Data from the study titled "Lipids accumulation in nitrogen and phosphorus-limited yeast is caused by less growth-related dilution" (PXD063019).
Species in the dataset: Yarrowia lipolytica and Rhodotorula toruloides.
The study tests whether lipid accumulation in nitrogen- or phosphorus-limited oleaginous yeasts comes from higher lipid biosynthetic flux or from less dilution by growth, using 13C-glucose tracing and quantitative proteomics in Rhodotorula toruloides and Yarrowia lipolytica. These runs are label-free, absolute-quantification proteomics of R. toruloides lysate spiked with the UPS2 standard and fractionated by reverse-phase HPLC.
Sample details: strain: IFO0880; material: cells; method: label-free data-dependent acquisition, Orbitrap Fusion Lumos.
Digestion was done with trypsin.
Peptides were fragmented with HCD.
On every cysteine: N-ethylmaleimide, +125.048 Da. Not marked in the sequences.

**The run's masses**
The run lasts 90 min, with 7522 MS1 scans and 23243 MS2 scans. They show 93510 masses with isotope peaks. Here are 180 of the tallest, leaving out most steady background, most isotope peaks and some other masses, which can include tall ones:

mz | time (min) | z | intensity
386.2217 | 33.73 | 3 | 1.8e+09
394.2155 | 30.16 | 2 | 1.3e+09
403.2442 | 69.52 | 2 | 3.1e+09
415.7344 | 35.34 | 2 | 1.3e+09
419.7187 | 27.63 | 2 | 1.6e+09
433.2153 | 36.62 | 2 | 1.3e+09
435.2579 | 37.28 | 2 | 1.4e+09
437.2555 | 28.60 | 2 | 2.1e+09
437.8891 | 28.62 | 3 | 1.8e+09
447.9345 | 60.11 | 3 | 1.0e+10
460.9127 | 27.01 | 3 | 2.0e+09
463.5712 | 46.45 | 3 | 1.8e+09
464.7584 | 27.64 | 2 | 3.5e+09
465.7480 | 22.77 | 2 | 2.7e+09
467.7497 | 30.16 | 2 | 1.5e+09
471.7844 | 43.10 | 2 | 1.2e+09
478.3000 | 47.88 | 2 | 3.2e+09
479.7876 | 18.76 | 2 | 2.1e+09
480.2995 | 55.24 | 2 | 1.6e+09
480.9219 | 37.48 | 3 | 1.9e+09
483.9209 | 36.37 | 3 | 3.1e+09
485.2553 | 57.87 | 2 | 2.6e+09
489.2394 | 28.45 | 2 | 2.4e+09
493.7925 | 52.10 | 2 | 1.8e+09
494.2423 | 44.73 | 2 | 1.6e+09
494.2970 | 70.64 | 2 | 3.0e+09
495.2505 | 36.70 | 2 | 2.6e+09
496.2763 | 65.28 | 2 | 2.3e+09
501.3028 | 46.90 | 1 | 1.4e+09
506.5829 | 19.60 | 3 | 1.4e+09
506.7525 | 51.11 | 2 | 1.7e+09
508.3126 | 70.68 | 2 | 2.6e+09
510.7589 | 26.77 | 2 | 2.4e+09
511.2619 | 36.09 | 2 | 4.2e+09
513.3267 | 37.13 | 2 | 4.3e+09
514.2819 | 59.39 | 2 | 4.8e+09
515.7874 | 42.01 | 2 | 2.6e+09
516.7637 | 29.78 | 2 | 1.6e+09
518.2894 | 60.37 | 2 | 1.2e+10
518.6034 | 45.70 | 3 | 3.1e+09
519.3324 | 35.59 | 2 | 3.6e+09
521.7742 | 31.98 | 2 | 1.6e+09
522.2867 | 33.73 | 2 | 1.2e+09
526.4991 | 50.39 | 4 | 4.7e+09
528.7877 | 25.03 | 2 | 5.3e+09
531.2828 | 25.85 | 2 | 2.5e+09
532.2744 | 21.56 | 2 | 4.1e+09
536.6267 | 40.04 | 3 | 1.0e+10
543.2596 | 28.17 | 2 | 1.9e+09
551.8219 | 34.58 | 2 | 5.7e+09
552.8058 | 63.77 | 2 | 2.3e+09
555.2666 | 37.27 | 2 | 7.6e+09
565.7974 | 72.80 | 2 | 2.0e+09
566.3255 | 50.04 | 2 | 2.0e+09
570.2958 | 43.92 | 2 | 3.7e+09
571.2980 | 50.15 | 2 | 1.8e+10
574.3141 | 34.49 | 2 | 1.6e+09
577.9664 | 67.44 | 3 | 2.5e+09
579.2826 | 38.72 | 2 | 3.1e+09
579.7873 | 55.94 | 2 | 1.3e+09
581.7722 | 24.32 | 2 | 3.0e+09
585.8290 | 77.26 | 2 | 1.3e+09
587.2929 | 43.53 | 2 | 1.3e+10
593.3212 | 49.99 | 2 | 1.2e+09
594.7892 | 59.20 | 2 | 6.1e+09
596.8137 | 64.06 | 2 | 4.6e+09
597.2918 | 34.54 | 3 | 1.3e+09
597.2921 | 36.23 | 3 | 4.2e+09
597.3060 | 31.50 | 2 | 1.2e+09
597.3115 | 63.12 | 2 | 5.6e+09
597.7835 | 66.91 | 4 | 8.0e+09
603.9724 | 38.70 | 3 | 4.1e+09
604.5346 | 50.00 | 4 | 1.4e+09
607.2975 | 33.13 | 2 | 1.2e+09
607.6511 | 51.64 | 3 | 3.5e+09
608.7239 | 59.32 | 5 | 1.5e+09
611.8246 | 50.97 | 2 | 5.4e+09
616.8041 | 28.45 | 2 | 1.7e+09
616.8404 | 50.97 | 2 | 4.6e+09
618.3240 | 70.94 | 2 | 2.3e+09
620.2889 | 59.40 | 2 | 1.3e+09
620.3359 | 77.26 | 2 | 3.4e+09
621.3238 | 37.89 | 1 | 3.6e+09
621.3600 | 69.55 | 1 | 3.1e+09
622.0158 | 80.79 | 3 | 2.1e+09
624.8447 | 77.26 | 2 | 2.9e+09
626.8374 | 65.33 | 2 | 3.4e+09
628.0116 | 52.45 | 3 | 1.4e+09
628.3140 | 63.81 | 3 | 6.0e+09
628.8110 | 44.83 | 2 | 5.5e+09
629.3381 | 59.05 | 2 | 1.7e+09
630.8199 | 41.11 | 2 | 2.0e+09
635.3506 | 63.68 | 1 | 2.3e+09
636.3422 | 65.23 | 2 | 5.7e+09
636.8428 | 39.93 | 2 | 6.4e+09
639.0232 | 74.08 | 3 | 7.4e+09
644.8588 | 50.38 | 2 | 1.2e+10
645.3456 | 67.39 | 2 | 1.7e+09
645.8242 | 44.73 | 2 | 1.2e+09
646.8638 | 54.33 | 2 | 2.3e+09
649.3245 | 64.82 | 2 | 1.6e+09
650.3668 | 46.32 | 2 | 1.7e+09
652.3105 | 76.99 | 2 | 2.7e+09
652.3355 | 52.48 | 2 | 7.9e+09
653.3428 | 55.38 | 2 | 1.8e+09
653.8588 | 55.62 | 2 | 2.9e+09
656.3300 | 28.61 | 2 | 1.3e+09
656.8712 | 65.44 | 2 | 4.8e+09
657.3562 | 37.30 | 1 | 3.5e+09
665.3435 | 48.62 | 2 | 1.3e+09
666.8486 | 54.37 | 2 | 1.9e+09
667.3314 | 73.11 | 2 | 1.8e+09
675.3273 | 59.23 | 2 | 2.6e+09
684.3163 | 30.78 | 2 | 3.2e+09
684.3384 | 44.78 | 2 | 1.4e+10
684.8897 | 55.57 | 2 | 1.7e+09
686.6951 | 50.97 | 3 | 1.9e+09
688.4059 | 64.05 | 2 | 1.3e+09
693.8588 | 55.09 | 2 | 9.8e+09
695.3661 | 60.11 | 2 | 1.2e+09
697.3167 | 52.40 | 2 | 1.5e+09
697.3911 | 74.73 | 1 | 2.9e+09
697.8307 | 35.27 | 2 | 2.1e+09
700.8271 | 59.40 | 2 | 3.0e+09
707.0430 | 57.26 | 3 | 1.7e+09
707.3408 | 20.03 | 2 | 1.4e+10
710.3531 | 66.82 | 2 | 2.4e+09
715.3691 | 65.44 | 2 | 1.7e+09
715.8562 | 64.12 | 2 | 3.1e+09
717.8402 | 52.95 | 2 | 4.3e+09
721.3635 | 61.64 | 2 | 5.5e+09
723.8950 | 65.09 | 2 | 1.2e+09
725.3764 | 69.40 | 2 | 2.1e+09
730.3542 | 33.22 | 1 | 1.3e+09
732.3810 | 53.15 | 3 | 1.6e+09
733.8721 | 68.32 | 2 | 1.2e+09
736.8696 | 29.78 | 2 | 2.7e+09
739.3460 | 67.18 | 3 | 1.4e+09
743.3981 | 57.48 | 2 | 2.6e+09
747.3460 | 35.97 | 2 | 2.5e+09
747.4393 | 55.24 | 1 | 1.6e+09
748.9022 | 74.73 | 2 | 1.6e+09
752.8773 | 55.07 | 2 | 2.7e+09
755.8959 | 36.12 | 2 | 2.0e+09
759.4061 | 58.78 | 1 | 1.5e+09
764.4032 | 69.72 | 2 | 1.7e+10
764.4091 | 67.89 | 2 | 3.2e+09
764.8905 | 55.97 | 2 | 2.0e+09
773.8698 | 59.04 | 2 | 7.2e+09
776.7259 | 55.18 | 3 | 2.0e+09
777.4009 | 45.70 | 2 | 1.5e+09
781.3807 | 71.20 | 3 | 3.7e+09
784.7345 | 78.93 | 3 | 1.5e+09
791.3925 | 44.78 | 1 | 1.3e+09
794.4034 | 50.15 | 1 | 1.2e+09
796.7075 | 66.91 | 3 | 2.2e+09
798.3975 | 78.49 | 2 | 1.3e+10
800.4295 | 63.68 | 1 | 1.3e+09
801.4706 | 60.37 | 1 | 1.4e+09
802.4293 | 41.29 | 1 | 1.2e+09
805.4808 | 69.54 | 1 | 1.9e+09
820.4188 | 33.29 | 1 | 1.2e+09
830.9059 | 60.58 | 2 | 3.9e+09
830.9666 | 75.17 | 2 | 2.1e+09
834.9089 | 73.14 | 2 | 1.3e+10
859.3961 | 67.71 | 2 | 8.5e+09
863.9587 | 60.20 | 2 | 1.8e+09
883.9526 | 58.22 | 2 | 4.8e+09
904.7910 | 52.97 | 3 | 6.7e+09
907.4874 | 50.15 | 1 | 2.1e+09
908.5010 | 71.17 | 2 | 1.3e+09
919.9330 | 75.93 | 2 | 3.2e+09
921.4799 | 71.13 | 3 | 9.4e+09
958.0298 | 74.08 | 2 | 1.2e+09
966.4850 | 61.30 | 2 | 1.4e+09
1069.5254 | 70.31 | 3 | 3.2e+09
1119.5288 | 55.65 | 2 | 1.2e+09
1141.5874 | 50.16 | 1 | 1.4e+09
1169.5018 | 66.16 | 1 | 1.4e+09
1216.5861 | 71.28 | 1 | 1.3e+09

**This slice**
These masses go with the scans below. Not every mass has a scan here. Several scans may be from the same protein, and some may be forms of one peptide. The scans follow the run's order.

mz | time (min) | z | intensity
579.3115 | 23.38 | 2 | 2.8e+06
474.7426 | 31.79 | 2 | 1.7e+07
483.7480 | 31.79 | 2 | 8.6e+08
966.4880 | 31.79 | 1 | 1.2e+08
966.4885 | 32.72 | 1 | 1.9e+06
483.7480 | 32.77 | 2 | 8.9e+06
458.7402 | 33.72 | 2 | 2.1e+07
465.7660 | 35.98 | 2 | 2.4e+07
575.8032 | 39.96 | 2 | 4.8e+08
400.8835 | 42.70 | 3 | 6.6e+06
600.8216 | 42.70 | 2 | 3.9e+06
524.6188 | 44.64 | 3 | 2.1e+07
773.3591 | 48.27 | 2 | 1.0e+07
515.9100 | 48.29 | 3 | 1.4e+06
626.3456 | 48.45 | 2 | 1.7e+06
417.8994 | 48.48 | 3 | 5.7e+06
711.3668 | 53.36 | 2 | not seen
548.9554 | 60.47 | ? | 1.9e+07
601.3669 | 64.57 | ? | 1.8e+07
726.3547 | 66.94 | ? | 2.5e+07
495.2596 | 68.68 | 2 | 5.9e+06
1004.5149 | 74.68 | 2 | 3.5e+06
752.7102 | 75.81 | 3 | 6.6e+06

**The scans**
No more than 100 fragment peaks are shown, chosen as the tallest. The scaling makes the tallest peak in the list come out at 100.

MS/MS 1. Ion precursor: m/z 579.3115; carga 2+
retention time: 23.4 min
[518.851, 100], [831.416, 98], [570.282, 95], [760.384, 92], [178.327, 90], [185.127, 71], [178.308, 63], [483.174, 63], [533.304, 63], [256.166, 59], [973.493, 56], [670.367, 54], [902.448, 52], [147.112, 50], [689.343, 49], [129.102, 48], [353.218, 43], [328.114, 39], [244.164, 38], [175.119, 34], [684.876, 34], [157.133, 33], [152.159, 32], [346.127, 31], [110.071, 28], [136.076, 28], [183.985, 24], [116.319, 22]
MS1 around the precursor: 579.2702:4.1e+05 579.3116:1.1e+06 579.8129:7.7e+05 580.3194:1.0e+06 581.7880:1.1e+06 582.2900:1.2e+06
Leading candidate: LAAAAAGTSAEPK
Match probability: 99%
Runners-up: none
Annotated peaks: {"831.416": "y9", "760.384": "y8", "185.127": "b2", "256.166": "b3", "973.493": "y11", "902.448": "y10", "147.112": "y1", "689.343": "y7", "129.102": "y1-H2O", "244.164": "y2", "157.133": "a2"}

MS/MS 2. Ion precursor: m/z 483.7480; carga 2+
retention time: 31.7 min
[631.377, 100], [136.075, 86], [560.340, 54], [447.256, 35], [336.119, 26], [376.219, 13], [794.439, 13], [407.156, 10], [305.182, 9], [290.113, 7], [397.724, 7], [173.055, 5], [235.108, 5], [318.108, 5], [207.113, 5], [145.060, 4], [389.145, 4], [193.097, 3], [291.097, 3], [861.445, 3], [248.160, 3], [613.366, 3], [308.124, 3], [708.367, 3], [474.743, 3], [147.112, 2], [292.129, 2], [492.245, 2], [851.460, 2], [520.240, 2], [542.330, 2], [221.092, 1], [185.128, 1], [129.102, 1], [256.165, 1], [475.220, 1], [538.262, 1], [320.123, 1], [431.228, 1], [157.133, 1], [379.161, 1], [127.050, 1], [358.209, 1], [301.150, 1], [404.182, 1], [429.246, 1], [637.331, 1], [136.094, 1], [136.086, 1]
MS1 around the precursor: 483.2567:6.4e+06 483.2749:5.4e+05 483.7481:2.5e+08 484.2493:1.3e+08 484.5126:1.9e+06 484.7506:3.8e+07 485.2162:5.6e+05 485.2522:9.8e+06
Leading candidate: DGYALAAGTK
Match probability: 99%
Runners-up: none
Annotated peaks: {"631.377": "y7", "136.075": "Y immonium", "560.340": "y6", "447.256": "y5", "336.119": "b3", "376.219": "y4", "794.439": "y8", "407.156": "b4", "305.182": "y3", "397.724": "y8++", "173.055": "b2", "235.108": "int YA", "318.108": "b3-H2O", "207.113": "int YA-CO", "145.060": "a2", "389.145": "b4-H2O", "193.097": "int GY-CO", "248.160": "y2", "613.366": "y7-H2O", "308.124": "a3", "474.743": "parent-H2O++", "147.112": "y1", "292.129": "int GYA", "492.245": "a5", "851.460": "y9", "520.240": "b5", "542.330": "y6-H2O", "221.092": "int GY", "185.128": "int AL", "129.102": "y1-H2O", "256.165": "int ALA", "157.133": "int AL-CO", "379.161": "a4", "358.209": "y4-H2O", "301.150": "int AAGT", "429.246": "y5-H2O"}

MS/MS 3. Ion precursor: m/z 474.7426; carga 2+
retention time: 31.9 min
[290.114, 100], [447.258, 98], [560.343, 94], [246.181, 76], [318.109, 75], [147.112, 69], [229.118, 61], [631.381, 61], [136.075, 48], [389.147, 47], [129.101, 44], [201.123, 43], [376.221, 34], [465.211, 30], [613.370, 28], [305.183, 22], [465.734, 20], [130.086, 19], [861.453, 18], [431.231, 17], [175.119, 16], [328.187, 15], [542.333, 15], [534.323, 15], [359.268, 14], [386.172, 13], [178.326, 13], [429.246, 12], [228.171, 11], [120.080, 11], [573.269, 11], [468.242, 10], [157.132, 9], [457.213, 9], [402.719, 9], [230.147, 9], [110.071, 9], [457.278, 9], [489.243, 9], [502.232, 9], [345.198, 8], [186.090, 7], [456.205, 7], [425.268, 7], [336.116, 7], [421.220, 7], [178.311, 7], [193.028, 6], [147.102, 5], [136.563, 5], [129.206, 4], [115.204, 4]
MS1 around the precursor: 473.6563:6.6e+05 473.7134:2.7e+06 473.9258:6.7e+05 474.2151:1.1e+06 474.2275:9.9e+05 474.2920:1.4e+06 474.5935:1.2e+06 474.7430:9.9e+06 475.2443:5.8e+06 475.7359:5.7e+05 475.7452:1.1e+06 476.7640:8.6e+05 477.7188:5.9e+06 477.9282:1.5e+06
Compared with scan 2, this peptide measures about 18.01 Da lighter. Shared peaks include scan 2's y1, y3, y4, y5, y6 and y7. Moved by the same mass: that scan's b3 to 318.109, b4 to 389.147, b5 to 502.232.
Leading candidate: D(-h2o)GYALAAGTK
Match probability: 85%
Runners-up: none
Annotated peaks: {"290.114": "a3", "447.258": "y5", "560.343": "y6", "318.109": "b3", "147.112": "y1", "631.381": "y7", "136.075": "Y immonium", "389.147": "b4", "129.101": "y1-H2O", "376.221": "y4", "613.370": "y7-H2O", "305.183": "y3", "130.086": "y1-NH3", "542.333": "y6-H2O", "429.246": "y5-H2O", "573.269": "b6", "502.232": "b5"}

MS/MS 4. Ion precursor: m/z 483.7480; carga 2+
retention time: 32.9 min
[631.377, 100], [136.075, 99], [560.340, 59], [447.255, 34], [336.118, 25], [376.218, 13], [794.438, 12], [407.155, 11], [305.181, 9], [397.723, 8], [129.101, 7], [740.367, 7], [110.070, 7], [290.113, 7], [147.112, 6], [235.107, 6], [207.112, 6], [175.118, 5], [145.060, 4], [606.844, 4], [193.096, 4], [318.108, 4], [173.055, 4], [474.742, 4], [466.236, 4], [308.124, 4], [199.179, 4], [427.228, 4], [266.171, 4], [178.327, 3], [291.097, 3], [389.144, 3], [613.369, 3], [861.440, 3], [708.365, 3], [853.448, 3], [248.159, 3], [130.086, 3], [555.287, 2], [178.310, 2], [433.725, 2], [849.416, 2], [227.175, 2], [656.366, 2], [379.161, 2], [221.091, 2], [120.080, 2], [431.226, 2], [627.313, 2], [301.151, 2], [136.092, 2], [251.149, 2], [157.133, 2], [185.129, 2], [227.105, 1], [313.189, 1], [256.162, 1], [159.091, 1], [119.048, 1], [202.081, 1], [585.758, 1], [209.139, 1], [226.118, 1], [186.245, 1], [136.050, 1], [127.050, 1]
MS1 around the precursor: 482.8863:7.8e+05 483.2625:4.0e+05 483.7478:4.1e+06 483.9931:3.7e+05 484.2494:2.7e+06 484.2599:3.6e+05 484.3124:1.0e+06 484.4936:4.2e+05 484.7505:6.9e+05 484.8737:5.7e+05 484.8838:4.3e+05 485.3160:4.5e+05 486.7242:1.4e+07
Same precursor as scan 2. Recurring here: that scan's y2, y3, y4, y5, y6, y7, y8 and y8++.
Leading candidate: DGYALAAGTK
Match probability: 99%
Runners-up: none
Annotated peaks: {"631.377": "y7", "136.075": "Y immonium", "560.340": "y6", "447.255": "y5", "336.118": "b3", "376.218": "y4", "794.438": "y8", "407.155": "b4", "305.181": "y3", "397.723": "y8++", "129.101": "y1-H2O", "147.112": "y1", "235.107": "int YA", "207.112": "int YA-CO", "145.060": "a2", "193.096": "int GY-CO", "318.108": "b3-H2O", "173.055": "b2", "474.742": "parent-H2O++", "308.124": "a3", "389.144": "b4-H2O", "613.369": "y7-H2O", "248.159": "y2", "130.086": "y1-NH3", "379.161": "a4", "221.091": "int GY", "301.151": "int AAGT", "157.133": "int AL-CO", "185.129": "int AL", "313.189": "int LAAG", "256.162": "int ALA"}

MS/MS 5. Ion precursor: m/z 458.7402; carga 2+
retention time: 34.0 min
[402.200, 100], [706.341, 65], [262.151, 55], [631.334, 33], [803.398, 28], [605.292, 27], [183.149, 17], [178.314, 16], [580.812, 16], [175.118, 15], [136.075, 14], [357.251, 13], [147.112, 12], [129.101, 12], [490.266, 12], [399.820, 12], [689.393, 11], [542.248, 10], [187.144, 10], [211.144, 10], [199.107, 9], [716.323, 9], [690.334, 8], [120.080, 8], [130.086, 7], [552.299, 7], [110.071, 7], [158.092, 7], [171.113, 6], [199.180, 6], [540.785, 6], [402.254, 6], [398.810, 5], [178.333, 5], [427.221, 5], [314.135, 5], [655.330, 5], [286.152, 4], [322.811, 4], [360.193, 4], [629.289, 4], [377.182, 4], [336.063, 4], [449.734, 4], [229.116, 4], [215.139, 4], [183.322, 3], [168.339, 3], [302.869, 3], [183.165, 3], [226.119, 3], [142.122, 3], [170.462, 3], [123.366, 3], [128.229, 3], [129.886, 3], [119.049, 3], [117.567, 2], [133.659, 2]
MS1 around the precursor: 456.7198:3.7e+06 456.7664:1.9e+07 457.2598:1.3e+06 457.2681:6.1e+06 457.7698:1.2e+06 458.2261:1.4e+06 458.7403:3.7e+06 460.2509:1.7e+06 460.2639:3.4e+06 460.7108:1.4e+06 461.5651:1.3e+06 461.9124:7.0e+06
Leading candidate: LPTDLDSR
Match probability: 99%
Runners-up: none
Annotated peaks: {"402.200": "y7++", "706.341": "y6", "262.151": "y2", "803.398": "y7", "605.292": "y5", "183.149": "a2", "175.118": "y1", "490.266": "y4", "542.248": "int PTDLD", "211.144": "b2", "199.107": "int PT", "158.092": "y1-NH3", "171.113": "int PT-CO", "427.221": "b4", "314.135": "int PTD", "655.330": "b6", "377.182": "y3", "449.734": "parent-H2O++"}

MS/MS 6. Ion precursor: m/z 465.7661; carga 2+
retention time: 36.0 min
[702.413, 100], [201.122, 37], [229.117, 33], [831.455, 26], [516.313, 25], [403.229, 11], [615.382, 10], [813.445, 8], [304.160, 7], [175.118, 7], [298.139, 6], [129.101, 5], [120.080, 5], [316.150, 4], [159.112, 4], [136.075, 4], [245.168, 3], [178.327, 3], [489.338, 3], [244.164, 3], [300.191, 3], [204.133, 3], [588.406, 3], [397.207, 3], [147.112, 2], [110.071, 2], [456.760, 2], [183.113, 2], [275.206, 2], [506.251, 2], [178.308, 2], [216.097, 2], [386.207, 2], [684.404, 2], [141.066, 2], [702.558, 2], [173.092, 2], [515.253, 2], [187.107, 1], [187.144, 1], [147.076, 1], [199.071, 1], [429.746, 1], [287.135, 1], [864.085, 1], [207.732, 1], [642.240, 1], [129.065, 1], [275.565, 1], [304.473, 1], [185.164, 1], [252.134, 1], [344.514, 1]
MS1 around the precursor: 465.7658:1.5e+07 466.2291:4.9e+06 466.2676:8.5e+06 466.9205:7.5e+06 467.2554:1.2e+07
Leading candidate: VESVLVER
Match probability: 99%
Runners-up: none
Annotated peaks: {"702.413": "y6", "201.122": "a2", "229.117": "b2", "831.455": "y7", "516.313": "y4", "403.229": "y3", "615.382": "y5", "813.445": "y7-H2O", "304.160": "y2", "175.118": "y1", "298.139": "b3-H2O", "316.150": "b3", "159.112": "int SV-CO", "300.191": "int SVL", "397.207": "b4-H2O", "456.760": "parent-H2O++", "386.207": "y3-NH3", "684.404": "y6-H2O", "187.107": "int SV", "287.135": "y2-NH3"}

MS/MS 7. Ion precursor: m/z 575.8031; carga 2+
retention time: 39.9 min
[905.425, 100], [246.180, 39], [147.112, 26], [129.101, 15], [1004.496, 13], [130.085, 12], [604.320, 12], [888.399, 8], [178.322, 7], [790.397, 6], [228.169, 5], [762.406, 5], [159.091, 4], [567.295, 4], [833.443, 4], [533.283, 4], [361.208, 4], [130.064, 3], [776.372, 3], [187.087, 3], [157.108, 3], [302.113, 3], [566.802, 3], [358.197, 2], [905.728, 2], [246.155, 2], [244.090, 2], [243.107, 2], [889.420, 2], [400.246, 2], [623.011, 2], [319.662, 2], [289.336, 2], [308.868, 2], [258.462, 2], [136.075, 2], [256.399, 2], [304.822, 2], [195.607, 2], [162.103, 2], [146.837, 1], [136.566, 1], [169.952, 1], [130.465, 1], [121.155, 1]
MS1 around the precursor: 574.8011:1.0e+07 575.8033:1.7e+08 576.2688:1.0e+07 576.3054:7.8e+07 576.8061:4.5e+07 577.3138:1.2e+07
Leading candidate: RQFTAWDVK
Match probability: 99%
Runners-up: none
Annotated peaks: {"905.425": "b7", "246.180": "y2", "147.112": "y1", "129.101": "y1-H2O", "1004.496": "b8", "130.085": "y1-NH3", "604.320": "b5", "888.399": "b7-NH3", "790.397": "b6", "228.169": "y2-H2O", "762.406": "a6", "159.091": "W immonium", "567.295": "parent-NH3++", "533.283": "b4", "361.208": "y3", "302.113": "int WD", "566.802": "parent-H2O++"}

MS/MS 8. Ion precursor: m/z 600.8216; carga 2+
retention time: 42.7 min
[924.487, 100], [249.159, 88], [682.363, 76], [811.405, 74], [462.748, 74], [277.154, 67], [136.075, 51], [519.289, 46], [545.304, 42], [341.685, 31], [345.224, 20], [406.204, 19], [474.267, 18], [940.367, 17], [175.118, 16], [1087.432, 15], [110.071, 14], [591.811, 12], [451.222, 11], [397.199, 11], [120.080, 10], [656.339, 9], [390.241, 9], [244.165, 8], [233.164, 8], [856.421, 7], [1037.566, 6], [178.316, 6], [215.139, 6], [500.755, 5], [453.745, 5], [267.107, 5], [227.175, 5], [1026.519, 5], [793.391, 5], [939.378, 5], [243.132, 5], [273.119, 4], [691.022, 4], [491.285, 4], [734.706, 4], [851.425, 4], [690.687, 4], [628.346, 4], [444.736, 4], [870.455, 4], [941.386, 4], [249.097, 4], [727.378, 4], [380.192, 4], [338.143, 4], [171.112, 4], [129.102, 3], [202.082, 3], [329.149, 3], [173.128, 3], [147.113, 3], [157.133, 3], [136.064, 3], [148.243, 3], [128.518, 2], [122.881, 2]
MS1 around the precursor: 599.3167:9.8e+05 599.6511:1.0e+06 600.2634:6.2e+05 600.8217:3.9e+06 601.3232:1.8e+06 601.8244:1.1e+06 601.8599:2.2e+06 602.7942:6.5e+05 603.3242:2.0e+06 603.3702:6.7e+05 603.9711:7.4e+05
Leading candidate: YLLEHAEGLR
Match probability: 99%
Runners-up: none
Annotated peaks: {"924.487": "y8", "249.159": "a2", "682.363": "y6", "811.405": "y7", "462.748": "y8++", "277.154": "b2", "136.075": "Y immonium", "545.304": "y5", "341.685": "y6++", "345.224": "y3", "406.204": "y7++", "474.267": "y4", "175.118": "y1", "110.071": "H immonium", "591.811": "parent-H2O++", "397.199": "y7-H2O++", "656.339": "b5", "390.241": "b3", "856.421": "b7", "1037.566": "y9", "215.139": "int LE-CO", "453.745": "y8-H2O++", "267.107": "int EH", "227.175": "int LL", "1026.519": "b9", "793.391": "y7-H2O", "243.132": "int LE", "628.346": "a5", "249.097": "int EH-H2O", "727.378": "b6", "380.192": "int LEH", "338.143": "int EHA", "171.112": "int GL"}

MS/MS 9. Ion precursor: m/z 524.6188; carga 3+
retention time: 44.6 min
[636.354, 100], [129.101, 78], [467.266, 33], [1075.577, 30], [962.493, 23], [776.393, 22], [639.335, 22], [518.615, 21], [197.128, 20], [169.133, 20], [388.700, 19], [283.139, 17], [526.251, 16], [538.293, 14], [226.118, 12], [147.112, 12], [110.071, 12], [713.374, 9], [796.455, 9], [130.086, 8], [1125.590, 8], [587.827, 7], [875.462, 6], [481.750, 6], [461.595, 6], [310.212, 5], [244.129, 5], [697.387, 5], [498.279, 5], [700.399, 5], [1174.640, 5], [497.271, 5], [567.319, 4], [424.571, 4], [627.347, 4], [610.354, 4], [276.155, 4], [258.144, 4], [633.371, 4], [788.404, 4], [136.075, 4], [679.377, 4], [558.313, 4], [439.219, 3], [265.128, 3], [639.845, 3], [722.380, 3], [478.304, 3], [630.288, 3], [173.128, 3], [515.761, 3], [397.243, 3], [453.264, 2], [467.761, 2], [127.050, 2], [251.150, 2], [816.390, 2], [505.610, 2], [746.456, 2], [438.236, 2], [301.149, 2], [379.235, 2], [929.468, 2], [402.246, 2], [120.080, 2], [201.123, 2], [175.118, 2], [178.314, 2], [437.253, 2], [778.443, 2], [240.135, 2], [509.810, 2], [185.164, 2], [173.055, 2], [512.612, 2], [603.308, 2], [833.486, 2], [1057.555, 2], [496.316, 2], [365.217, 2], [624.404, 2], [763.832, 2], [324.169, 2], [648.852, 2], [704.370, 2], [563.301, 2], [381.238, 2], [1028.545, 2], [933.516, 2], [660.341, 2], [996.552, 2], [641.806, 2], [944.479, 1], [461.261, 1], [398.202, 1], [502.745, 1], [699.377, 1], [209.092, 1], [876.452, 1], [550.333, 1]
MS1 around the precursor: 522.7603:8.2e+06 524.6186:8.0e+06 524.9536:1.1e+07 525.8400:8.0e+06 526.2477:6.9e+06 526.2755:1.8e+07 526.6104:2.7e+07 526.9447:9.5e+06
Leading candidate: GDKPVISVHLSYEK
Match probability: 99%
Runners-up: none
Annotated peaks: {"636.354": "y11++", "129.101": "y1-H2O", "467.266": "y12+++", "1075.577": "y9", "962.493": "y8", "776.393": "y6", "639.335": "y5", "518.615": "parent-H2O+++", "197.128": "int PV", "169.133": "int PV-CO", "388.700": "y6++", "283.139": "b3-H2O", "526.251": "y4", "538.293": "y9++", "147.112": "y1", "110.071": "H immonium", "713.374": "b13++", "796.455": "b8", "130.086": "y1-NH3", "587.827": "y10++", "875.462": "y7", "481.750": "y8++", "310.212": "int PVI", "244.129": "int DK", "697.387": "b7", "700.399": "y12++", "1174.640": "y10", "497.271": "b5", "567.319": "b11++", "424.571": "y11+++", "627.347": "y11-H2O++", "610.354": "b6", "276.155": "y2", "258.144": "y2-H2O", "633.371": "int PVISVH", "136.075": "Y immonium", "679.377": "b7-H2O", "558.313": "b11-H2O++", "439.219": "y3", "639.845": "b12-H2O++", "173.128": "int IS-CO", "397.243": "int PVIS", "251.150": "int HL", "505.610": "y13+++", "438.236": "y7++", "301.149": "b3", "201.123": "int IS", "437.253": "int ISVH", "778.443": "b8-H2O", "240.135": "b5-H2O++", "173.055": "b2", "496.316": "int PVISV", "324.169": "int SVH", "648.852": "b12++", "704.370": "b13-H2O++", "933.516": "b9", "944.479": "y8-H2O", "398.202": "b4"}

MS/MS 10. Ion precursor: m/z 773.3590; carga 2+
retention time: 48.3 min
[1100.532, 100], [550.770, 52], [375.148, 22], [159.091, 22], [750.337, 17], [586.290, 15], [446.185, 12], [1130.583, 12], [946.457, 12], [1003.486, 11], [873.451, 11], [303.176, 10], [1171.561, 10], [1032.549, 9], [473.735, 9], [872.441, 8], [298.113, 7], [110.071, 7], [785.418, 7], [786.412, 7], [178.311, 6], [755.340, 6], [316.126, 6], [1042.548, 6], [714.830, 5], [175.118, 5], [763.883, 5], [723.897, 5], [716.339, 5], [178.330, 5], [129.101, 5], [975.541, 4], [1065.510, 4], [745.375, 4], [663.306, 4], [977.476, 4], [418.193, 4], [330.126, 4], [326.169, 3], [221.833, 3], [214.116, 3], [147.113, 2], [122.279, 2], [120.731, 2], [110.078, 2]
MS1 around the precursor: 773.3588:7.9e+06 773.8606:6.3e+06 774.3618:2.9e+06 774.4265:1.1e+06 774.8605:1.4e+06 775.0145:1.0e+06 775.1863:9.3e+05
Leading candidate: MGWAPGPVSSSADGAR
Match probability: 99%
Runners-up: none
Annotated peaks: {"1100.532": "y12", "550.770": "y12++", "375.148": "b3", "159.091": "W immonium", "750.337": "y8", "586.290": "y13++", "446.185": "b4", "946.457": "y10", "1003.486": "y11", "303.176": "y3", "1171.561": "y13", "473.735": "y10++", "175.118": "y1", "663.306": "y7", "418.193": "a4"}

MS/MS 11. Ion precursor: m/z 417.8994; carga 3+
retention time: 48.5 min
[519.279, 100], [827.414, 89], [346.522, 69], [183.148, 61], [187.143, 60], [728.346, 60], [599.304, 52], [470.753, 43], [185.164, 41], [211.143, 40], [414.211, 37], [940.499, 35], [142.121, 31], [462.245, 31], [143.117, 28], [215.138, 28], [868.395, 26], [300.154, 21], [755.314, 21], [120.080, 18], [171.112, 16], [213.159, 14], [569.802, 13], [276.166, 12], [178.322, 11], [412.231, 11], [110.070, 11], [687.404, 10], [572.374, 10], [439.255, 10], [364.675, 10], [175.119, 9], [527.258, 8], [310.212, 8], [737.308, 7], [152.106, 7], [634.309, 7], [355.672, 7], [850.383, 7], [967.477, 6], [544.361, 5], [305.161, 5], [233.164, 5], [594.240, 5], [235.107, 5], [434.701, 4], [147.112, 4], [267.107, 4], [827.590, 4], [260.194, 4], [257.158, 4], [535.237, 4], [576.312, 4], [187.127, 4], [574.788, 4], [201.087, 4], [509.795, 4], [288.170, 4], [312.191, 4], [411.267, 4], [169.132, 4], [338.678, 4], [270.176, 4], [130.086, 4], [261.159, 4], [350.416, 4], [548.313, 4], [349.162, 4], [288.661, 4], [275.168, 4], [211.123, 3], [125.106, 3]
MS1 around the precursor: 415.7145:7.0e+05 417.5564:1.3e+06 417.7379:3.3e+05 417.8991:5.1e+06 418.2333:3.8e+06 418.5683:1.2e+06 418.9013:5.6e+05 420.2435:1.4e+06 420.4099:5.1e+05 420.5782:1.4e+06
Leading candidate: ITPLVEHWTR
Match probability: 99%
Runners-up: none
Annotated peaks: {"519.279": "y8++", "827.414": "y6", "346.522": "y8+++", "183.148": "int PL-CO", "187.143": "a2", "728.346": "y5", "599.304": "y4", "470.753": "y7++", "185.164": "int LV-CO", "211.143": "int PL", "414.211": "y6++", "940.499": "y7", "462.245": "y3", "215.138": "b2", "300.154": "y4++", "213.159": "int LV", "569.802": "y9++", "276.166": "y2", "110.070": "H immonium", "439.255": "int PLVE", "364.675": "y5++", "175.119": "y1", "310.212": "int PLV", "355.672": "y5-H2O++", "267.107": "int EH", "576.312": "int PLVEH", "312.191": "b3"}

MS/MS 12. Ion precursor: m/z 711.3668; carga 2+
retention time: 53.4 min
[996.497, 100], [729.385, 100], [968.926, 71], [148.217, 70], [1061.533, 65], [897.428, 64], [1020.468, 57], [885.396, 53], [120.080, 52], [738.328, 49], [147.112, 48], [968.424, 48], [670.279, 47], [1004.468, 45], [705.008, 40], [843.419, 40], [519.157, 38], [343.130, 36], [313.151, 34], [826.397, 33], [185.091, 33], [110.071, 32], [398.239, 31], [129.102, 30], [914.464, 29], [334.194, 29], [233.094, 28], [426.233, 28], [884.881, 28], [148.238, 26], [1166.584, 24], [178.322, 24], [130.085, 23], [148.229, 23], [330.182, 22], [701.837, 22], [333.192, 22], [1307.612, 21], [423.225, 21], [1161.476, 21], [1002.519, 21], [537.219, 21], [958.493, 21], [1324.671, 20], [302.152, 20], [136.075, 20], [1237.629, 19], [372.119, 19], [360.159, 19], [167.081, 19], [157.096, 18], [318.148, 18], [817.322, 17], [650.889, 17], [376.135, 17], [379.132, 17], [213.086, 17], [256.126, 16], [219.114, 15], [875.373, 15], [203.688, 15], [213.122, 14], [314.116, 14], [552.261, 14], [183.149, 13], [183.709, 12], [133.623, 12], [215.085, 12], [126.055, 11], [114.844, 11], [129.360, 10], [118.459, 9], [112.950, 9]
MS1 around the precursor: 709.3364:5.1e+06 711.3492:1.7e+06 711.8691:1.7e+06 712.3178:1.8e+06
Leading candidate: PSAGIVATSFTAGDK
Match probability: 99%
Runners-up: none
Annotated peaks: {"996.497": "y10", "897.428": "y9", "120.080": "F immonium", "147.112": "y1", "313.151": "b4", "826.397": "y8", "185.091": "b2", "398.239": "a5", "129.102": "y1-H2O", "426.233": "b5", "1166.584": "y12", "130.085": "y1-NH3", "1324.671": "y14", "1237.629": "y13", "167.081": "b2-H2O", "157.096": "a2", "256.126": "b3"}

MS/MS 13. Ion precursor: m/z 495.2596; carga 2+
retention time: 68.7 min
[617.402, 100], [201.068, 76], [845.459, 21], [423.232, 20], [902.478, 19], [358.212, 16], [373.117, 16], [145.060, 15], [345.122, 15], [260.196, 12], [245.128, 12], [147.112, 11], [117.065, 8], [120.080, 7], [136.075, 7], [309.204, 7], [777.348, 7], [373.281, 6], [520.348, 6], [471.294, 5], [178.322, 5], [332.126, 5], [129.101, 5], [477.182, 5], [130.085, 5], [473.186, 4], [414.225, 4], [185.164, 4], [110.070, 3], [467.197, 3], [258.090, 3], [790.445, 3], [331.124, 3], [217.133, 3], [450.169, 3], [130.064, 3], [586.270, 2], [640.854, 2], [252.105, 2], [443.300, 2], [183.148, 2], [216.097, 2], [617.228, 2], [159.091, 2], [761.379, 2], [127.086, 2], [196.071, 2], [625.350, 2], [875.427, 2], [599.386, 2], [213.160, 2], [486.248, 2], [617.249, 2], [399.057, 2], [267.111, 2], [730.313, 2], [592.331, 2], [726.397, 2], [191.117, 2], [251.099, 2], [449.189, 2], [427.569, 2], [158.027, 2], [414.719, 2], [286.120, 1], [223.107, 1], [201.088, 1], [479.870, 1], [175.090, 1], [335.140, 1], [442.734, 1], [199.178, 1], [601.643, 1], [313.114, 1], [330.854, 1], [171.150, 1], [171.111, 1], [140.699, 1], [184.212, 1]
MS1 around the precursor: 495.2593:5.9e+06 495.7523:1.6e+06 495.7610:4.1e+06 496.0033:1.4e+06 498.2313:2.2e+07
Leading candidate: SGCPFILK
Match probability: 99%
Runners-up: none
Annotated peaks: {"617.402": "y5", "845.459": "y6", "423.232": "y6++", "902.478": "y7", "358.212": "int PFI", "373.117": "b3", "145.060": "b2", "345.122": "a3", "260.196": "y2", "245.128": "int PF", "147.112": "y1", "117.065": "a2", "120.080": "F immonium", "309.204": "y5++", "373.281": "y3", "520.348": "y4", "471.294": "int PFIL", "129.101": "y1-H2O", "130.085": "y1-NH3", "473.186": "int CPF", "217.133": "int PF-CO", "586.270": "int CPFI", "486.248": "parent-H2O++", "730.313": "b6", "414.719": "y6-NH3++"}

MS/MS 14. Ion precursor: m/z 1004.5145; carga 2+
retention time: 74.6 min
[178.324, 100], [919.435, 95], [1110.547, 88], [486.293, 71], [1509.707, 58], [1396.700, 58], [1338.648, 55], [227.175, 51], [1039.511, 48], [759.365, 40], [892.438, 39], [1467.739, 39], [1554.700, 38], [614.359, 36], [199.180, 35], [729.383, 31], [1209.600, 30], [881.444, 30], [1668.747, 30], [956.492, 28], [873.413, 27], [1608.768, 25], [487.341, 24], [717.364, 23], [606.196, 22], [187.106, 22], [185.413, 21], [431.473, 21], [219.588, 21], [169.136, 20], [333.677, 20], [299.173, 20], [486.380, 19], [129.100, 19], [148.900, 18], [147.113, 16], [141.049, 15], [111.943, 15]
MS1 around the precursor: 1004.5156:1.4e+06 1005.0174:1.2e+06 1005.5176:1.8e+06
Leading candidate: LIINSEEVAFYDGAPIEK
Match probability: 99%
Runners-up: none
Annotated peaks: {"1110.547": "y10", "486.293": "y4", "1338.648": "y12", "227.175": "b2", "1039.511": "y9", "892.438": "y8", "614.359": "y6", "199.180": "a2", "729.383": "y7", "1209.600": "y11", "881.444": "b8-NH3", "1668.747": "y15", "147.113": "y1"}

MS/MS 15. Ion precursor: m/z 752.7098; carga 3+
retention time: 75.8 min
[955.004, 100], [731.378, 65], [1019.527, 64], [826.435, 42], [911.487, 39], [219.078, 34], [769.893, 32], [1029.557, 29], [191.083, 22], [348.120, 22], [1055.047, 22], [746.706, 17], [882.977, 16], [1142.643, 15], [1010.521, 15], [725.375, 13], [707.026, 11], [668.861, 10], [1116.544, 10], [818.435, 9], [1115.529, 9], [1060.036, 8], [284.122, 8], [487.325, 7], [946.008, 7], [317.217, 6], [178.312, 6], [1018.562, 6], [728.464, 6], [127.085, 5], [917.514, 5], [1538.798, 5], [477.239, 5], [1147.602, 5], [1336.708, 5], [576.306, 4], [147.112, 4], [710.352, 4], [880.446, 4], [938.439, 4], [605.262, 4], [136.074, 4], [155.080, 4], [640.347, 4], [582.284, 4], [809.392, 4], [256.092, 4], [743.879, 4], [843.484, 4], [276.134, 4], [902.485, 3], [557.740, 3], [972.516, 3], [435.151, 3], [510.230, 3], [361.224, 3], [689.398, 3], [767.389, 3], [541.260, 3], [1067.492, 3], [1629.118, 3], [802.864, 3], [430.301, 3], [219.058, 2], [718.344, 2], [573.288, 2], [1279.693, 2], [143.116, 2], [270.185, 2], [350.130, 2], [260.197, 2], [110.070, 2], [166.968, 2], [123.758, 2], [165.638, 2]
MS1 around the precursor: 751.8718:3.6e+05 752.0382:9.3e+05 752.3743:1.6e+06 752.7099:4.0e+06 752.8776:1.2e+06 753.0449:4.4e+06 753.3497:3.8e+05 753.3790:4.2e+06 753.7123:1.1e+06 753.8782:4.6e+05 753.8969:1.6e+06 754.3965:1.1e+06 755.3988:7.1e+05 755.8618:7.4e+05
Leading candidate: M(ox)AESGLLSDGHLGEDLQGLGLK
Match probability: 99%
Runners-up: none
Annotated peaks: {"955.004": "y19++", "731.378": "parent-CH4SO+++", "1019.527": "y20++", "826.435": "y16++", "911.487": "y18++", "219.078": "b2", "769.893": "y15++", "1029.557": "y10", "191.083": "a2", "348.120": "b3", "1055.047": "y21++", "746.706": "parent-H2O+++", "882.977": "y17++", "1142.643": "y11", "1010.521": "y20-H2O++", "668.861": "y13++", "284.122": "b3-CH4SO", "487.325": "y5", "946.008": "y19-H2O++", "317.217": "y3", "728.464": "y7", "1538.798": "y15", "1336.708": "y13", "147.112": "y1", "605.262": "b6", "155.080": "b2-CH4SO", "640.347": "y12++", "843.484": "y8", "902.485": "y18-H2O++", "557.740": "b11++", "435.151": "b4", "541.260": "b6-CH4SO", "430.301": "y4", "718.344": "b7", "1279.693": "y12", "260.197": "y2", "110.070": "H immonium"}

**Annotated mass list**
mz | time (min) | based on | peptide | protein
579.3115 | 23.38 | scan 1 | LAAAAAGTSAEPK | ABC transporter transmembrane region 2-domain containing protein (A0A0K3CLL2)
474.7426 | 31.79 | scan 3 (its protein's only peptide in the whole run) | D(-h2o)GYALAAGTK | GDP-mannose 4,6 dehydratase (A0A061AV58) (rests on one peptide)
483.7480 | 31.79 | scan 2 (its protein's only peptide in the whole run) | DGYALAAGTK | GDP-mannose 4,6 dehydratase (A0A061AV58) (rests on one peptide)
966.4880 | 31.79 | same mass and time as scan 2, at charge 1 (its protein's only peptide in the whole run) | DGYALAAGTK | GDP-mannose 4,6 dehydratase (A0A061AV58) (rests on one peptide)
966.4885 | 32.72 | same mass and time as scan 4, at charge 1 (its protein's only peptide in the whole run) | DGYALAAGTK | GDP-mannose 4,6 dehydratase (A0A061AV58) (rests on one peptide)
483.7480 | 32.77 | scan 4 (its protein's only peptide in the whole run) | DGYALAAGTK | GDP-mannose 4,6 dehydratase (A0A061AV58) (rests on one peptide)
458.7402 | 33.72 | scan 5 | LPTDLDSR | Sorting nexin MVP1 (A0A0K3CR68)
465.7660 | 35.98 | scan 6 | VESVLVER | a variant or close relative of H/ACA ribonucleoprotein complex subunit GAR1 (A0A511K9L0)
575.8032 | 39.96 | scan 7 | RQFTAWDVK | BY PROTMAP: gi|472585603|gb|EMS23154.1| splicing factor U2AF 65 kDa subunit [Rhodosporidium toruloides NP11] gi|647400712|emb|CDR46411.1| RHTO0S12e04170g1_1 [Rhodosporidium toruloides] (A0A0K3CPQ8)
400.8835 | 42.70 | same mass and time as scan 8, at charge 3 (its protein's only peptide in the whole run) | YLLEHAEGLR | Conserved oligomeric Golgi complex subunit 6 (A0A2S9ZY36) (rests on one peptide)
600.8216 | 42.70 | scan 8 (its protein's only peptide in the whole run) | YLLEHAEGLR | Conserved oligomeric Golgi complex subunit 6 (A0A2S9ZY36) (rests on one peptide)
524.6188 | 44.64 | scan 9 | GDKPVISVHLSYEK | BY PROTMAP: gi|472585603|gb|EMS23154.1| splicing factor U2AF 65 kDa subunit [Rhodosporidium toruloides NP11] gi|647400712|emb|CDR46411.1| RHTO0S12e04170g1_1 [Rhodosporidium toruloides] (A0A0K3CPQ8)
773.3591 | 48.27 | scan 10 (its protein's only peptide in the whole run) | MGWAPGPVSSSADGAR | BY PROTMAP: gi|647396983|emb|CDR39750.1| RHTO0S04e08636g1_1 [Rhodosporidium toruloides] (A0A0K3C7N1) (rests on one peptide)
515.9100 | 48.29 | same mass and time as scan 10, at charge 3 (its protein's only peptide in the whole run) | MGWAPGPVSSSADGAR | BY PROTMAP: gi|647396983|emb|CDR39750.1| RHTO0S04e08636g1_1 [Rhodosporidium toruloides] (A0A0K3C7N1) (rests on one peptide)
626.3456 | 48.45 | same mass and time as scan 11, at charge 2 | ITPLVEHWTR | Sorting nexin MVP1 (A0A0K3CR68)
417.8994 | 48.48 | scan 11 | ITPLVEHWTR | Sorting nexin MVP1 (A0A0K3CR68)
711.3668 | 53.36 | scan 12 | PSAGIVATSFTAGDK | H/ACA ribonucleoprotein complex subunit GAR1 (A0A511K9L0)
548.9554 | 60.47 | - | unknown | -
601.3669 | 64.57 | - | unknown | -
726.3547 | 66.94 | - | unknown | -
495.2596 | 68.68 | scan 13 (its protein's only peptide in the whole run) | SGCPFILK | Uncharacterized protein (A0A0K3CF08) (rests on one peptide)
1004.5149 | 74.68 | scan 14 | LIINSEEVAFYDGAPIEK | ABC transporter transmembrane region 2-domain containing protein (A0A0K3CLL2)
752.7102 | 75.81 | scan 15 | M(ox)AESGLLSDGHLGEDLQGLGLK | BY PROTMAP: gi|472585603|gb|EMS23154.1| splicing factor U2AF 65 kDa subunit [Rhodosporidium toruloides NP11] gi|647400712|emb|CDR46411.1| RHTO0S12e04170g1_1 [Rhodosporidium toruloides] (A0A0K3CPQ8)

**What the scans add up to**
- Scans 1 and 14: 2 peptides of ABC transporter transmembrane region 2-domain containing protein (FGENESH: predicted gene_10.295, A0A0K3CLL2). These scans cover residues 349-366 and 422-434 of its 797 residues.
- Scans 5 and 11: 2 peptides of Sorting nexin MVP1 (FGENESH: predicted gene_18.5, A0A0K3CR68). These scans cover residues 229-236 and 244-253 of its 467 residues.
- Scans 6 and 12: 2 peptides of H/ACA ribonucleoprotein complex subunit GAR1 (Rt10032_c02g0663, A0A511K9L0) or of its close relatives.
- Scans 7, 9 and 15: 3 peptides of BY PROTMAP: gi|472585603|gb|EMS23154.1| splicing factor U2AF 65 kDa subunit [Rhodosporidium toruloides NP11] gi|647400712|emb|CDR46411.1| RHTO0S12e04170g1_1 [Rhodosporidium toruloides] (FGENESH: predicted gene_14.93, A0A0K3CPQ8). These scans cover residues 187-195 and 283-318 of its 610 residues.